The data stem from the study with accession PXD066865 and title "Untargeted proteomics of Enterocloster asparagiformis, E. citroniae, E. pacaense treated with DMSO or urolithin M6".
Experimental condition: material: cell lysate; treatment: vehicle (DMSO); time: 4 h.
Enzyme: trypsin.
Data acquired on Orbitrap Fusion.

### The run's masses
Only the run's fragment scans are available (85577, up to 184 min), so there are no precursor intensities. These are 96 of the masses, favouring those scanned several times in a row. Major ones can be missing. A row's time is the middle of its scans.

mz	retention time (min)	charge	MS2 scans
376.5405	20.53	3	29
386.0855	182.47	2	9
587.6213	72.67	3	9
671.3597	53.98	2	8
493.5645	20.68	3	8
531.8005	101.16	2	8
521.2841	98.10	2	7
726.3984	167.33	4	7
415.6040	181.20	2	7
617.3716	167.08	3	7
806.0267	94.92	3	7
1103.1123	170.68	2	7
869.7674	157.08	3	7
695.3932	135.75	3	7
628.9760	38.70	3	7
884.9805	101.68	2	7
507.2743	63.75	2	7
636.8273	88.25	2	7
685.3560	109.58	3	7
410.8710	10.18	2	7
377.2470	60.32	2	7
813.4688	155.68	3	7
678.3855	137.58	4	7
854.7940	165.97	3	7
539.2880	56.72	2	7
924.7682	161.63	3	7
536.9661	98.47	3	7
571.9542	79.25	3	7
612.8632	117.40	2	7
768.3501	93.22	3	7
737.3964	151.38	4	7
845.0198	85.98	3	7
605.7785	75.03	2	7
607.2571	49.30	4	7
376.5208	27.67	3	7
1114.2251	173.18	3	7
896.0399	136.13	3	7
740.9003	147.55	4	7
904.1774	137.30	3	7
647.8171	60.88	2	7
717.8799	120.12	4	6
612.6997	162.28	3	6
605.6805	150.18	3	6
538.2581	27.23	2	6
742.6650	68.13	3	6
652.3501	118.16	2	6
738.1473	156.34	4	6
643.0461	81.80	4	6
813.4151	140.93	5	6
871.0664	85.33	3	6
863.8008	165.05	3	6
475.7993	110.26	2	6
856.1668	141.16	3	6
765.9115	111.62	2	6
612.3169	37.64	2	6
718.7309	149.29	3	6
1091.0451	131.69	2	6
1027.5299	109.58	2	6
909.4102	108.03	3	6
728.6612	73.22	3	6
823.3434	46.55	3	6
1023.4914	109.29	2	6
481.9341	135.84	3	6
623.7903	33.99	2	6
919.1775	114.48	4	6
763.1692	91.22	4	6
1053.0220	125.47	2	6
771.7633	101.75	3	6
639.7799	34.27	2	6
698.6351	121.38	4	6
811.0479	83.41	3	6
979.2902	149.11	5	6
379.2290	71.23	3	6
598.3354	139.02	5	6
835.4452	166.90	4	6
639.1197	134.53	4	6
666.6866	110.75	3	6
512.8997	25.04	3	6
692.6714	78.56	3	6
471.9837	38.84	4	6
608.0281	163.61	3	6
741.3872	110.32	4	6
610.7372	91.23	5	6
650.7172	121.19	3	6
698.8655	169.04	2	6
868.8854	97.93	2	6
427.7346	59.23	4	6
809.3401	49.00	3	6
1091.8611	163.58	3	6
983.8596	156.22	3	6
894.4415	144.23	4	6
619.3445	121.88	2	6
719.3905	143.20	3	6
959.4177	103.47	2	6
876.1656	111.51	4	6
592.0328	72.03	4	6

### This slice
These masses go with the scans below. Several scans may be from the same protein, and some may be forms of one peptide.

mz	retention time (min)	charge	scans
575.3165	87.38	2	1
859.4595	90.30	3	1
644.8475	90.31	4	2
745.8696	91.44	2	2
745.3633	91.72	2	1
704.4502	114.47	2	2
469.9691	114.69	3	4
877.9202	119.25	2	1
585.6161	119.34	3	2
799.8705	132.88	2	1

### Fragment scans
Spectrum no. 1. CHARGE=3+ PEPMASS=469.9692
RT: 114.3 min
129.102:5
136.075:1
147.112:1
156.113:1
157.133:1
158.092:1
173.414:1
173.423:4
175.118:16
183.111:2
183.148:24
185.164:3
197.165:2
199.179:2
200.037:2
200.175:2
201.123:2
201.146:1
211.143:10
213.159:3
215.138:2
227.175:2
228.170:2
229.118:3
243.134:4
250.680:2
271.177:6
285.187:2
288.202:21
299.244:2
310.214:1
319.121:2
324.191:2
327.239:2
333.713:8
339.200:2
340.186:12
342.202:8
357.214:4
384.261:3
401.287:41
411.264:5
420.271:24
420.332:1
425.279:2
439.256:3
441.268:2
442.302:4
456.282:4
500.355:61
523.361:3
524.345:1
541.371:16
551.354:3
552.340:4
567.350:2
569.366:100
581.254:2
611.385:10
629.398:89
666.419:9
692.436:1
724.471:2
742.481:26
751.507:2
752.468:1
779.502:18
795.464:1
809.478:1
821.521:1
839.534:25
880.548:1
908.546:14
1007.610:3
Identified fragments: 158.092 is y1-NH3+; 175.118 is y1+; 185.164 is int IV-CO; 199.179 is int II-CO; 200.175 is a2+; 201.123 is int VE-CO; 201.146 is y3++; 211.143 is b2-NH3+; 213.159 is int IV; 215.138 is int EI-CO; 227.175 is int II; 228.170 is b2+; 229.118 is int VE; 243.134 is int EI; 250.680 is y4++; 271.177 is y2-NH3+; 285.187 is b5++; 288.202 is y2+; 310.214 is int IVP; 324.191 is int VEI-H2O; 333.713 is b6++; 339.200 is b3-H2O+; 340.186 is b3-NH3+; 342.202 is int VEI; 357.214 is b3+; 384.261 is y3-NH3+; 401.287 is y3+; 411.264 is y7-H2O++; 420.271 is y7++; 439.256 is int EIVP; 441.268 is int VEIV; 500.355 is y4+; 541.371 is a5+; 551.354 is b5-H2O+; 552.340 is b5-NH3+; 569.366 is b5+; 611.385 is y5-H2O+; 629.398 is y5+; 666.419 is b6+; 724.471 is y6-H2O+; 742.481 is y6+; 751.507 is a7+; 779.502 is b7+; 821.521 is y7-H2O+; 839.534 is y7+; 880.548 is a8+; 908.546 is b8+; 1007.610 is b9+
Proposed peptide: KVEIVPLEVIIR, fairly high
Protein: Phosphoribosylaminoimidazole-succinocarboxamide synthase (purC, C0D115, [Clostridium] asparagiforme)

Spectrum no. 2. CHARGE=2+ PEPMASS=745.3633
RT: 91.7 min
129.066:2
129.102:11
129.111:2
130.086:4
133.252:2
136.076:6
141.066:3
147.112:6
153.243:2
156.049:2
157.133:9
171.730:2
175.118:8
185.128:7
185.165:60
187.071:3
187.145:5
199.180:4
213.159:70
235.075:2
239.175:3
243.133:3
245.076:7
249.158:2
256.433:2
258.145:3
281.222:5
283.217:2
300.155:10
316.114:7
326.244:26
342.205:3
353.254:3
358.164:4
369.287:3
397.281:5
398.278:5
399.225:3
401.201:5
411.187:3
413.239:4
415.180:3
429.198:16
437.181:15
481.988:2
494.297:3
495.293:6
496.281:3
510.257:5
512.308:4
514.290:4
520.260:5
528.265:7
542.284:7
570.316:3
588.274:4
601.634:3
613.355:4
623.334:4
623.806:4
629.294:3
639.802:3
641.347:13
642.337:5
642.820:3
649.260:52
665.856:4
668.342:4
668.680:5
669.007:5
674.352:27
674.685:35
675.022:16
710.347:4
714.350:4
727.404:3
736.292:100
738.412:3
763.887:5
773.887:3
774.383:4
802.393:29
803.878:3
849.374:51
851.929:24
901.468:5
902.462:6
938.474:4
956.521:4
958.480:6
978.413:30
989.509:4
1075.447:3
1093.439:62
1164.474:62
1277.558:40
Identified fragments: 157.133 is int LA-CO; 175.118 is y1+; 185.128 is int LA; 185.165 is a2+; 187.071 is int AD; 213.159 is b2+; 243.133 is int EI; 245.076 is int DE; 300.155 is int LAD; 316.114 is int ADE; 326.244 is b3+; 369.287 is a4+; 397.281 is b4+; 413.239 is int ILAD; 429.198 is int LADE; 437.181 is y3+; 494.297 is b5-H2O+; 512.308 is b5+; 613.355 is a6+; 623.334 is b6-H2O+; 641.347 is b6+; 649.260 is y5+; 736.292 is y6+; 849.374 is y7+; 978.413 is y8+; 1075.447 is y9-H2O+; 1093.439 is y9+; 1164.474 is y10+; 1277.558 is y11+
Proposed peptide: VILADEISPDTC[+58.0055]R, fairly high
Protein: Phosphoribosylaminoimidazole-succinocarboxamide synthase (purC, C0D115, [Clostridium] asparagiforme)

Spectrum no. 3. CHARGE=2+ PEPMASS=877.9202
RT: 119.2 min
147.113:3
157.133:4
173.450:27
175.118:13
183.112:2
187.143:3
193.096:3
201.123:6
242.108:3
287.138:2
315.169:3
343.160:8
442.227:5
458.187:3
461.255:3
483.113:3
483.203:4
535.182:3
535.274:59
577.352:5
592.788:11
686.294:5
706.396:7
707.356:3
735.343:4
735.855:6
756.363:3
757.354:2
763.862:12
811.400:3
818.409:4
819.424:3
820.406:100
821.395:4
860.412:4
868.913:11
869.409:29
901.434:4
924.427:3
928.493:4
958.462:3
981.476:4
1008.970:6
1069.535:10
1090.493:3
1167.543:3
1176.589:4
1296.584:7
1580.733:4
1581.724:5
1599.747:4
Identified fragments: 175.118 is y1+; 201.123 is a2+; 343.160 is b4+; 442.227 is b5+; 461.255 is y3-NH3+; 535.274 is y8++; 577.352 is y4+; 592.788 is y9++; 686.294 is b7+; 706.396 is y5+; 735.343 is y12++; 763.862 is y13++; 811.400 is y14-H2O++; 818.409 is y6-NH3+; 820.406 is y14++; 868.913 is prec-H2O++; 869.409 is prec-NH3++; 981.476 is y7-NH3+; 1069.535 is y8+; 1167.543 is y9-NH3+; 1296.584 is y10-NH3+; 1580.733 is b14+; 1581.724 is b14+ M+1
Proposed peptide: DLGGVEDAYEEVFRR, high
Protein: Phosphoribosylaminoimidazole-succinocarboxamide synthase (purC, C0D115, [Clostridium] asparagiforme)

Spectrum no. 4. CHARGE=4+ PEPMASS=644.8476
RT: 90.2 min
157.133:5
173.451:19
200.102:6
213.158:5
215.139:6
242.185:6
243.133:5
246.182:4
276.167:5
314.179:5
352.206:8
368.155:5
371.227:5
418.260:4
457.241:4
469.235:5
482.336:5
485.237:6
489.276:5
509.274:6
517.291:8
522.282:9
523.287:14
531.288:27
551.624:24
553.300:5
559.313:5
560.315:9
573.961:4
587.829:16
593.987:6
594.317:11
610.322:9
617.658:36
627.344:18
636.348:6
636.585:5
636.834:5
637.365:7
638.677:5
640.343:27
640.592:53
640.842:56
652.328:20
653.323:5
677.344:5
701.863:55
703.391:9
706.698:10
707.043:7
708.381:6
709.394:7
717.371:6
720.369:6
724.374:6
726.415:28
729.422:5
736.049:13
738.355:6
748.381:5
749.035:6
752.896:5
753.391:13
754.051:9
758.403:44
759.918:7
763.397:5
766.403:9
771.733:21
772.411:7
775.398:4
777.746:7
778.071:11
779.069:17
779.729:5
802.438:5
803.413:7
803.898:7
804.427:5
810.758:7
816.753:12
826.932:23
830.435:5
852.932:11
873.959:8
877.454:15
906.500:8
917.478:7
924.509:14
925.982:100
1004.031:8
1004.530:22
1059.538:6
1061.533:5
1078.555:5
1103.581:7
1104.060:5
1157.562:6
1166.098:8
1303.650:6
Identified fragments: 200.102 is int AQ; 213.158 is int LV; 215.139 is int LE-CO; 242.185 is b2+; 243.133 is int LE; 246.182 is y2+; 314.179 is b6++; 352.206 is y6++; 371.227 is b3+; 418.260 is y4+; 522.282 is b10-H2O++; 523.287 is y9++; 531.288 is b10++; 551.624 is y14+++; 553.300 is b5-NH3+; 587.829 is b11++; 610.322 is b6-NH3+; 617.658 is y16+++; 627.344 is b6+; 637.365 is b12++; 640.343 is prec-H2O++++; 640.592 is prec-NH3++++; 640.842 is prec-NH3++++ M+1; 652.328 is y11++; 701.863 is y12++; 709.394 is b7-NH3+; 720.369 is b19+++; 726.415 is b7+; 736.049 is y20+++; 754.051 is b20+++; 758.403 is y13++; 766.403 is b14++; 777.746 is b21+++; 779.069 is y21+++; 810.758 is b22+++; 816.753 is y22+++; 826.932 is y14++; 877.454 is y15++; 906.500 is b9-H2O+; 917.478 is y16-NH3++; 924.509 is b9+; 925.982 is y16++; 1004.031 is y18++; 1059.538 is y19-NH3++; 1103.581 is y20++; 1157.562 is y10-NH3+; 1166.098 is b21++; 1303.650 is y11+
Proposed peptide: KLEAQGVPTHLVEELNDRETAVK, high
Protein: Phosphoribosylaminoimidazole-succinocarboxamide synthase (purC, C0D115, [Clostridium] asparagiforme)

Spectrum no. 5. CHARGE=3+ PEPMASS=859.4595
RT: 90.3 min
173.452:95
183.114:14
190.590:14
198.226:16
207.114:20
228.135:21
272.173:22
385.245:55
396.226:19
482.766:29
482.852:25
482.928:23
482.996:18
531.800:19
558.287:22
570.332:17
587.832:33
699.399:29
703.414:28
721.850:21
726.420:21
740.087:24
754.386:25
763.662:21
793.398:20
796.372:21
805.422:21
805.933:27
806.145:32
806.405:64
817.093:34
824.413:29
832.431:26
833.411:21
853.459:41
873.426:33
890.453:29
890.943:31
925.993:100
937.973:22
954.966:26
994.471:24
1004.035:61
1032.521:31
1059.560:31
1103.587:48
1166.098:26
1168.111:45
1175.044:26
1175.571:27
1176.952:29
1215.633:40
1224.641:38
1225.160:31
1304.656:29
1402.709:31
The same neutral mass as scan 4, at another charge and at about the same time. Shared peaks include that scan's b7+, b11++, b21++, y16++, y18++ and y20++.
Identified fragments: 570.332 is b5+; 587.832 is b11++; 703.414 is y6+; 726.420 is b7+; 853.459 is prec-H2O+++; 925.993 is y16++; 1004.035 is y18++; 1059.560 is y19-NH3++; 1103.587 is y20++; 1166.098 is b21++; 1168.111 is y21++; 1215.633 is b22++; 1224.641 is y22++; 1402.709 is y12+
Proposed peptide: KLEAQGVPTHLVEELNDRETAVK, fairly high
Protein: Phosphoribosylaminoimidazole-succinocarboxamide synthase (purC, C0D115, [Clostridium] asparagiforme)

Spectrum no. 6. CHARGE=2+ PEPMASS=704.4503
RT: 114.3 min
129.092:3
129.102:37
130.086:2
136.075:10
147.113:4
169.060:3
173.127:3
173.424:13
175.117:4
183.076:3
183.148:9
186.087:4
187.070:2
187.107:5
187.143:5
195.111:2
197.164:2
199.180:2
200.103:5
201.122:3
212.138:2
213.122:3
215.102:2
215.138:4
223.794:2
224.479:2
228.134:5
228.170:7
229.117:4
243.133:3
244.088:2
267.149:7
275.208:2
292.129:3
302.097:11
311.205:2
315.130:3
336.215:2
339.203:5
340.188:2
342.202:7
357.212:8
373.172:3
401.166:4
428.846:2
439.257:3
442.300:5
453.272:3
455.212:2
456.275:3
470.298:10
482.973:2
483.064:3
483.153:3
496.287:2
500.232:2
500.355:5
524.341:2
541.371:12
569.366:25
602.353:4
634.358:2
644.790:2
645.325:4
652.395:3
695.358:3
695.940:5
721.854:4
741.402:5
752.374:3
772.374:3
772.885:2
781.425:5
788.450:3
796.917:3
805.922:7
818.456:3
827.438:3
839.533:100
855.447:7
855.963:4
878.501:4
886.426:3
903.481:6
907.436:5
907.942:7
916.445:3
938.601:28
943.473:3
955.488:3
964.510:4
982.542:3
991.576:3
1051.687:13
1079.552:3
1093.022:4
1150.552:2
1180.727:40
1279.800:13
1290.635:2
The same neutral mass as scan 1, at another charge and at about the same time. The peaks in common include that scan's b2+, b3+, b5+, y1+, y4+ and y7+.
Identified fragments: 175.117 is y1+; 201.122 is int VE-CO; 215.138 is int EI-CO; 228.170 is b2+; 229.117 is int VE; 243.133 is int EI; 339.203 is b3-H2O+; 340.188 is b3-NH3+; 342.202 is int VEI; 357.212 is b3+; 439.257 is int EIVP; 442.300 is a4+; 453.272 is b4-NH3+; 470.298 is b4+; 500.355 is y4+; 541.371 is a5+; 569.366 is b5+; 695.940 is prec-NH3++; 839.533 is y7+; 938.601 is y8+; 1051.687 is y9+; 1180.727 is y10+; 1279.800 is y11+
Proposed peptide: KVEIVPLEVIIR, high
Protein: Phosphoribosylaminoimidazole-succinocarboxamide synthase (purC, C0D115, [Clostridium] asparagiforme)

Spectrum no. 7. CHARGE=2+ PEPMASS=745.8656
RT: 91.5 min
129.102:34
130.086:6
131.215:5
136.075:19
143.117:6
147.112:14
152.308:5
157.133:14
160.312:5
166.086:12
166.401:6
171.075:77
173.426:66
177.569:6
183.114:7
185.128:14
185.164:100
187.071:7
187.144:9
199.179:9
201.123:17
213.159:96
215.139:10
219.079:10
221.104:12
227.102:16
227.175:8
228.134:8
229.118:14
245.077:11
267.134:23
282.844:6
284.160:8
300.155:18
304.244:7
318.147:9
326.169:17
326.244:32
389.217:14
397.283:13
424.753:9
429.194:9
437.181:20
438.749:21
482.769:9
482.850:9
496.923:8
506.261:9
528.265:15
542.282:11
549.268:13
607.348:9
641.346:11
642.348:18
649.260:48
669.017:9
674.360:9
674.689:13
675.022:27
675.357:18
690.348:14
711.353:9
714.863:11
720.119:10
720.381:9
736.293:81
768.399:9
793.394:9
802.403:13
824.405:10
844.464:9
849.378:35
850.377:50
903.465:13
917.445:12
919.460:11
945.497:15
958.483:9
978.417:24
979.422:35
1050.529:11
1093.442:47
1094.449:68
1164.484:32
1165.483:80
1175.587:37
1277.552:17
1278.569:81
Identified fragments: 185.164 is a2+; 213.159 is b2+; 300.155 is int LAD; 326.244 is b3+; 397.283 is b4+; 429.194 is int LADE; 437.181 is y3+; 641.346 is b6+; 642.348 is b6+ M+1; 649.260 is y5+; 736.293 is y6+; 849.378 is y7+; 850.377 is y7+ M+1; 978.417 is y8+; 979.422 is y8+ M+1; 1093.442 is y9+; 1094.449 is y9+ M+1; 1164.484 is y10+; 1165.483 is y10+ M+1; 1277.552 is y11+
Proposed peptide: VILADEISPDTC[+58.0055]R isolated at M+1, fairly high
Protein: Phosphoribosylaminoimidazole-succinocarboxamide synthase (purC, C0D115, [Clostridium] asparagiforme)

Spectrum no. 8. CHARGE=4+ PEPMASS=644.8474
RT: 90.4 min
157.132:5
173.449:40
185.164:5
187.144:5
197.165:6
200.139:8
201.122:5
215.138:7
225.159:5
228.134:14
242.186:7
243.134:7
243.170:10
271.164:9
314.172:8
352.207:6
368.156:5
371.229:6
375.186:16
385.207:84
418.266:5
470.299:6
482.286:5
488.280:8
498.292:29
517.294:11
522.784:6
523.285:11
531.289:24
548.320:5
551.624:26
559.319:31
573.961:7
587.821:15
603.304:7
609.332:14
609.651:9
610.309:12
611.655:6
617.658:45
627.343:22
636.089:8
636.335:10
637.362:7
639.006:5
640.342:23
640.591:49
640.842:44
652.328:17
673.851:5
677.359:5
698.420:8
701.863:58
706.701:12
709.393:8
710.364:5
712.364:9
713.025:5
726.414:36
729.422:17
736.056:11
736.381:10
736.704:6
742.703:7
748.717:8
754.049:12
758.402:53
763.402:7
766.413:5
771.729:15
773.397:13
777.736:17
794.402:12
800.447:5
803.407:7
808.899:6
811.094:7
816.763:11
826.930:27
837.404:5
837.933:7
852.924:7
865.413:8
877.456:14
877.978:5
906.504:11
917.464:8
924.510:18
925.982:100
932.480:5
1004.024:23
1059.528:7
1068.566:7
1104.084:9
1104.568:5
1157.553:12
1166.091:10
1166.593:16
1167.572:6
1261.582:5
The same precursor as scan 4 and at about the same time. Shared peaks include that scan's y14++, y14+++, y15++, y16++, y16+++, y18++, y20+++ and y22+++.
Identified fragments: 200.139 is int LN-CO; 201.122 is y4-NH3++; 215.138 is int LE-CO; 225.159 is b2-NH3+; 228.134 is int LN; 242.186 is b2+; 243.134 is int LE; 314.172 is b6++; 352.207 is y6++; 371.229 is b3+; 418.266 is y4+; 522.784 is b10-NH3++; 523.285 is y9++; 531.289 is b10++; 548.320 is int PTHLV; 551.624 is y14+++; 587.821 is b11++; 609.332 is b6-H2O+; 610.309 is b6-NH3+; 617.658 is y16+++; 627.343 is b6+; 637.362 is b12++; 640.342 is prec-H2O++++; 640.591 is prec-NH3++++; 640.842 is prec-NH3++++ M+1; 652.328 is y11++; 677.359 is b18+++; 698.420 is a7+; 701.863 is y12++; 709.393 is b7-NH3+; 712.364 is y19+++; 726.414 is b7+; 736.056 is y20+++; 754.049 is b20+++; 758.402 is y13++; 766.413 is b14++; 777.736 is b21+++; 816.763 is y22+++; 826.930 is y14++; 877.456 is y15++; 906.504 is b9-H2O+; 917.464 is y16-NH3++; 924.510 is b9+; 925.982 is y16++; 932.480 is y8+; 1004.024 is y18++; 1059.528 is y19-NH3++; 1166.091 is b21++; 1166.593 is b21++ M+1
Proposed peptide: KLEAQGVPTHLVEELNDRETAVK, high
Protein: Phosphoribosylaminoimidazole-succinocarboxamide synthase (purC, C0D115, [Clostridium] asparagiforme)

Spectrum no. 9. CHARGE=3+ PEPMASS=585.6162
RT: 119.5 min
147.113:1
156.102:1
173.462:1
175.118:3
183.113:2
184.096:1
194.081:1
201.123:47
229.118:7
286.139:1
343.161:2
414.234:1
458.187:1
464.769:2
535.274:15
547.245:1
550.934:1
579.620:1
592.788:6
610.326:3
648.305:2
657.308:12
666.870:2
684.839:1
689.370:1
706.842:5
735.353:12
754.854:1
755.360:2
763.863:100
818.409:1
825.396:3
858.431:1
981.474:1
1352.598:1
Same neutral mass as scan 3, at another charge and at about the same time. Recurring here: scan 3's b4+, y1+, y8++, y9++, y12++ and y13++.
Identified fragments: 175.118 is y1+; 201.123 is a2+; 229.118 is b2+; 286.139 is b3+; 343.161 is b4+; 535.274 is y8++; 592.788 is y9++; 648.305 is y10-H2O++; 657.308 is y10++; 689.370 is y5-NH3+; 706.842 is y11++; 735.353 is y12++; 754.854 is y13-H2O++; 755.360 is y13-H2O++ M+1; 763.863 is y13++; 818.409 is y6-NH3+; 981.474 is y7-NH3+
Proposed peptide: DLGGVEDAYEEVFRR, high
Protein: Phosphoribosylaminoimidazole-succinocarboxamide synthase (purC, C0D115, [Clostridium] asparagiforme)

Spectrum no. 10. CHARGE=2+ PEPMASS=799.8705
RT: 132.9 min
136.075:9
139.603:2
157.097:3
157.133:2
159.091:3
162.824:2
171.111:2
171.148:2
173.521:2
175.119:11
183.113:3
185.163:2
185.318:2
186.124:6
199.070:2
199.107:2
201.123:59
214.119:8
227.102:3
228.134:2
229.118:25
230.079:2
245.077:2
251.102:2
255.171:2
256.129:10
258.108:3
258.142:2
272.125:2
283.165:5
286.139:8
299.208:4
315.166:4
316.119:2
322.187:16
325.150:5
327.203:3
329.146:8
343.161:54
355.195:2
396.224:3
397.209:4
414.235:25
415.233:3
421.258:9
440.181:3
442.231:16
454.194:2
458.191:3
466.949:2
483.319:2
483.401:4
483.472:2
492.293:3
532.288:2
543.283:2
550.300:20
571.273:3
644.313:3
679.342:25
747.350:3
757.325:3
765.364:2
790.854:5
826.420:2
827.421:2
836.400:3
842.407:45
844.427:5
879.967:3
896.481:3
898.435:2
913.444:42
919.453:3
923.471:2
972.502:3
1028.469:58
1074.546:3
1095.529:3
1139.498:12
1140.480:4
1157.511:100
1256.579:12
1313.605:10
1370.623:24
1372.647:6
Against scan 3, the neutral mass is about 156.10 Da lighter. Shared peaks include that scan's b4+, b5+ and y1+. Moved by the same mass: that scan's y4+ to 421.258 (y3+ here), y5+ to 550.300 (y4+ here), y8+ to 913.444 (y7+ here).
Identified fragments: 136.075 is Imm-Y; 157.097 is int GV; 171.111 is int LG; 175.119 is y1+; 201.123 is a2+; 214.119 is int GGV; 228.134 is int LGG; 229.118 is b2+; 245.077 is int ED; 258.142 is a3+; 286.139 is b3+; 315.166 is a4+; 322.187 is y2+; 325.150 is b4-H2O+; 327.203 is int LGGV; 343.161 is b4+; 414.235 is a5+; 421.258 is y3+; 442.231 is b5+; 532.288 is y4-H2O+; 550.300 is y4+; 571.273 is b6+; 679.342 is y5+; 842.407 is y6+; 913.444 is y7+; 1028.469 is y8+; 1139.498 is y9-H2O+; 1140.480 is y9-NH3+; 1157.511 is y9+; 1256.579 is y10+; 1313.605 is y11+; 1370.623 is y12+
Proposed peptide: DLGGVEDAYEEVFR, high
Protein: Phosphoribosylaminoimidazole-succinocarboxamide synthase (purC, C0D115, [Clostridium] asparagiforme)

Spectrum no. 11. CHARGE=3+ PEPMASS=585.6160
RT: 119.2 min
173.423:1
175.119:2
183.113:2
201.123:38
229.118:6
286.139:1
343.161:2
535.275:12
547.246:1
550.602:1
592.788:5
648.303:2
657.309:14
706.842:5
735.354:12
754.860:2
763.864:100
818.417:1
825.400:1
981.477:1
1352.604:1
Same neutral mass as scan 3, at another charge and at about the same time. Shared peaks include that scan's b4+, y1+, y8++, y9++, y12++ and y13++.
Identified fragments: 175.119 is y1+; 201.123 is a2+; 229.118 is b2+; 286.139 is b3+; 343.161 is b4+; 535.275 is y8++; 592.788 is y9++; 648.303 is y10-H2O++; 657.309 is y10++; 706.842 is y11++; 735.354 is y12++; 754.860 is y13-H2O++; 763.864 is y13++; 818.417 is y6-NH3+; 981.477 is y7-NH3+
Proposed peptide: DLGGVEDAYEEVFRR, high
Protein: Phosphoribosylaminoimidazole-succinocarboxamide synthase (purC, C0D115, [Clostridium] asparagiforme)

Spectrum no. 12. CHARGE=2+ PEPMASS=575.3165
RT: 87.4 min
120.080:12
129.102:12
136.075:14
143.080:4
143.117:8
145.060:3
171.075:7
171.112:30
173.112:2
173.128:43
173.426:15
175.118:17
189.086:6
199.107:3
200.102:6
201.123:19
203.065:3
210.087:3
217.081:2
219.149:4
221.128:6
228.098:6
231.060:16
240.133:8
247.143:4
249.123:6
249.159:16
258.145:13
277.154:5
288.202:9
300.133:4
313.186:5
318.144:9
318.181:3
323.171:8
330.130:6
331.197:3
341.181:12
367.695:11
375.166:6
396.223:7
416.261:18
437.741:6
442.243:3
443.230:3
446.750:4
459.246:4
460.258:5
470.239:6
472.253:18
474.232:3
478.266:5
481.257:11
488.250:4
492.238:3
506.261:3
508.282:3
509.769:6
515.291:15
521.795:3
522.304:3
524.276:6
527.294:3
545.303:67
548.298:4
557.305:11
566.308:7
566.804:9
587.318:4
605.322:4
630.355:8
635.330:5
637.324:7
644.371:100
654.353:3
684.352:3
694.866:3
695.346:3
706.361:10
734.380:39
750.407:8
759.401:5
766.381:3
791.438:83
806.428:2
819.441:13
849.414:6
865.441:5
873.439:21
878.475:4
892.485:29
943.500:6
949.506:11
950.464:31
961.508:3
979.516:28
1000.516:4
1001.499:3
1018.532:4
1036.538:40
Identified fragments: 120.080 is Imm-F; 143.117 is a2+; 145.060 is int GS; 171.075 is int ST-H2O; 171.112 is b2+; 175.118 is y1+; 189.086 is int ST; 219.149 is int FV-CO; 221.128 is int TF-CO; 240.133 is b3-H2O+; 247.143 is int FV; 249.123 is int TF; 258.145 is b3+; 288.202 is y2+; 341.181 is b4-H2O+; 396.223 is y6++; 416.261 is y3+; 437.741 is y7-H2O++; 446.750 is y7++; 478.266 is a5+; 481.257 is y8-H2O++; 488.250 is b5-H2O+; 506.261 is b5+; 509.769 is y9-H2O++; 527.294 is y4-H2O+; 545.303 is y4+; 566.308 is prec-H2O++; 566.804 is prec-NH3++; 587.318 is b6-H2O+; 605.322 is b6+; 644.371 is y5+; 791.438 is y6+; 892.485 is y7+; 961.508 is y8-H2O+; 979.516 is y8+; 1018.532 is y9-H2O+; 1036.538 is y9+
Proposed peptide: LGSTFVEQLR, high
Protein: Diaminopimelate epimerase (dapF, C0CXE0, [Clostridium] asparagiforme)

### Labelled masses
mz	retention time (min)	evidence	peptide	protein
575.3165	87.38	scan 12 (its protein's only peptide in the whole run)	LGSTFVEQLR	dapF (rests on one peptide)
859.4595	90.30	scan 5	KLEAQGVPTHLVEELNDRETAVK	purC
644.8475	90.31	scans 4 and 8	KLEAQGVPTHLVEELNDRETAVK	purC
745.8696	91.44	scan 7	VILADEISPDTC[+58.0055]R isolated at M+1	purC
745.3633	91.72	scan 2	VILADEISPDTC[+58.0055]R	purC
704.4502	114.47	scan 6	KVEIVPLEVIIR	purC
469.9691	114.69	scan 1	KVEIVPLEVIIR	purC
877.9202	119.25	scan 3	DLGGVEDAYEEVFRR	purC
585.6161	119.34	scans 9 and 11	DLGGVEDAYEEVFRR	purC
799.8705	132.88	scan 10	DLGGVEDAYEEVFR	purC

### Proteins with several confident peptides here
- Scans 1, 2, 3, 4, 5, 6, 7, 8, 9, 10 and 11: 5 peptides of Phosphoribosylaminoimidazole-succinocarboxamide synthase (purC, C0D115, [Clostridium] asparagiforme). These scans cover residues 71-105, 198-210 and 228-242 of its 246 residues.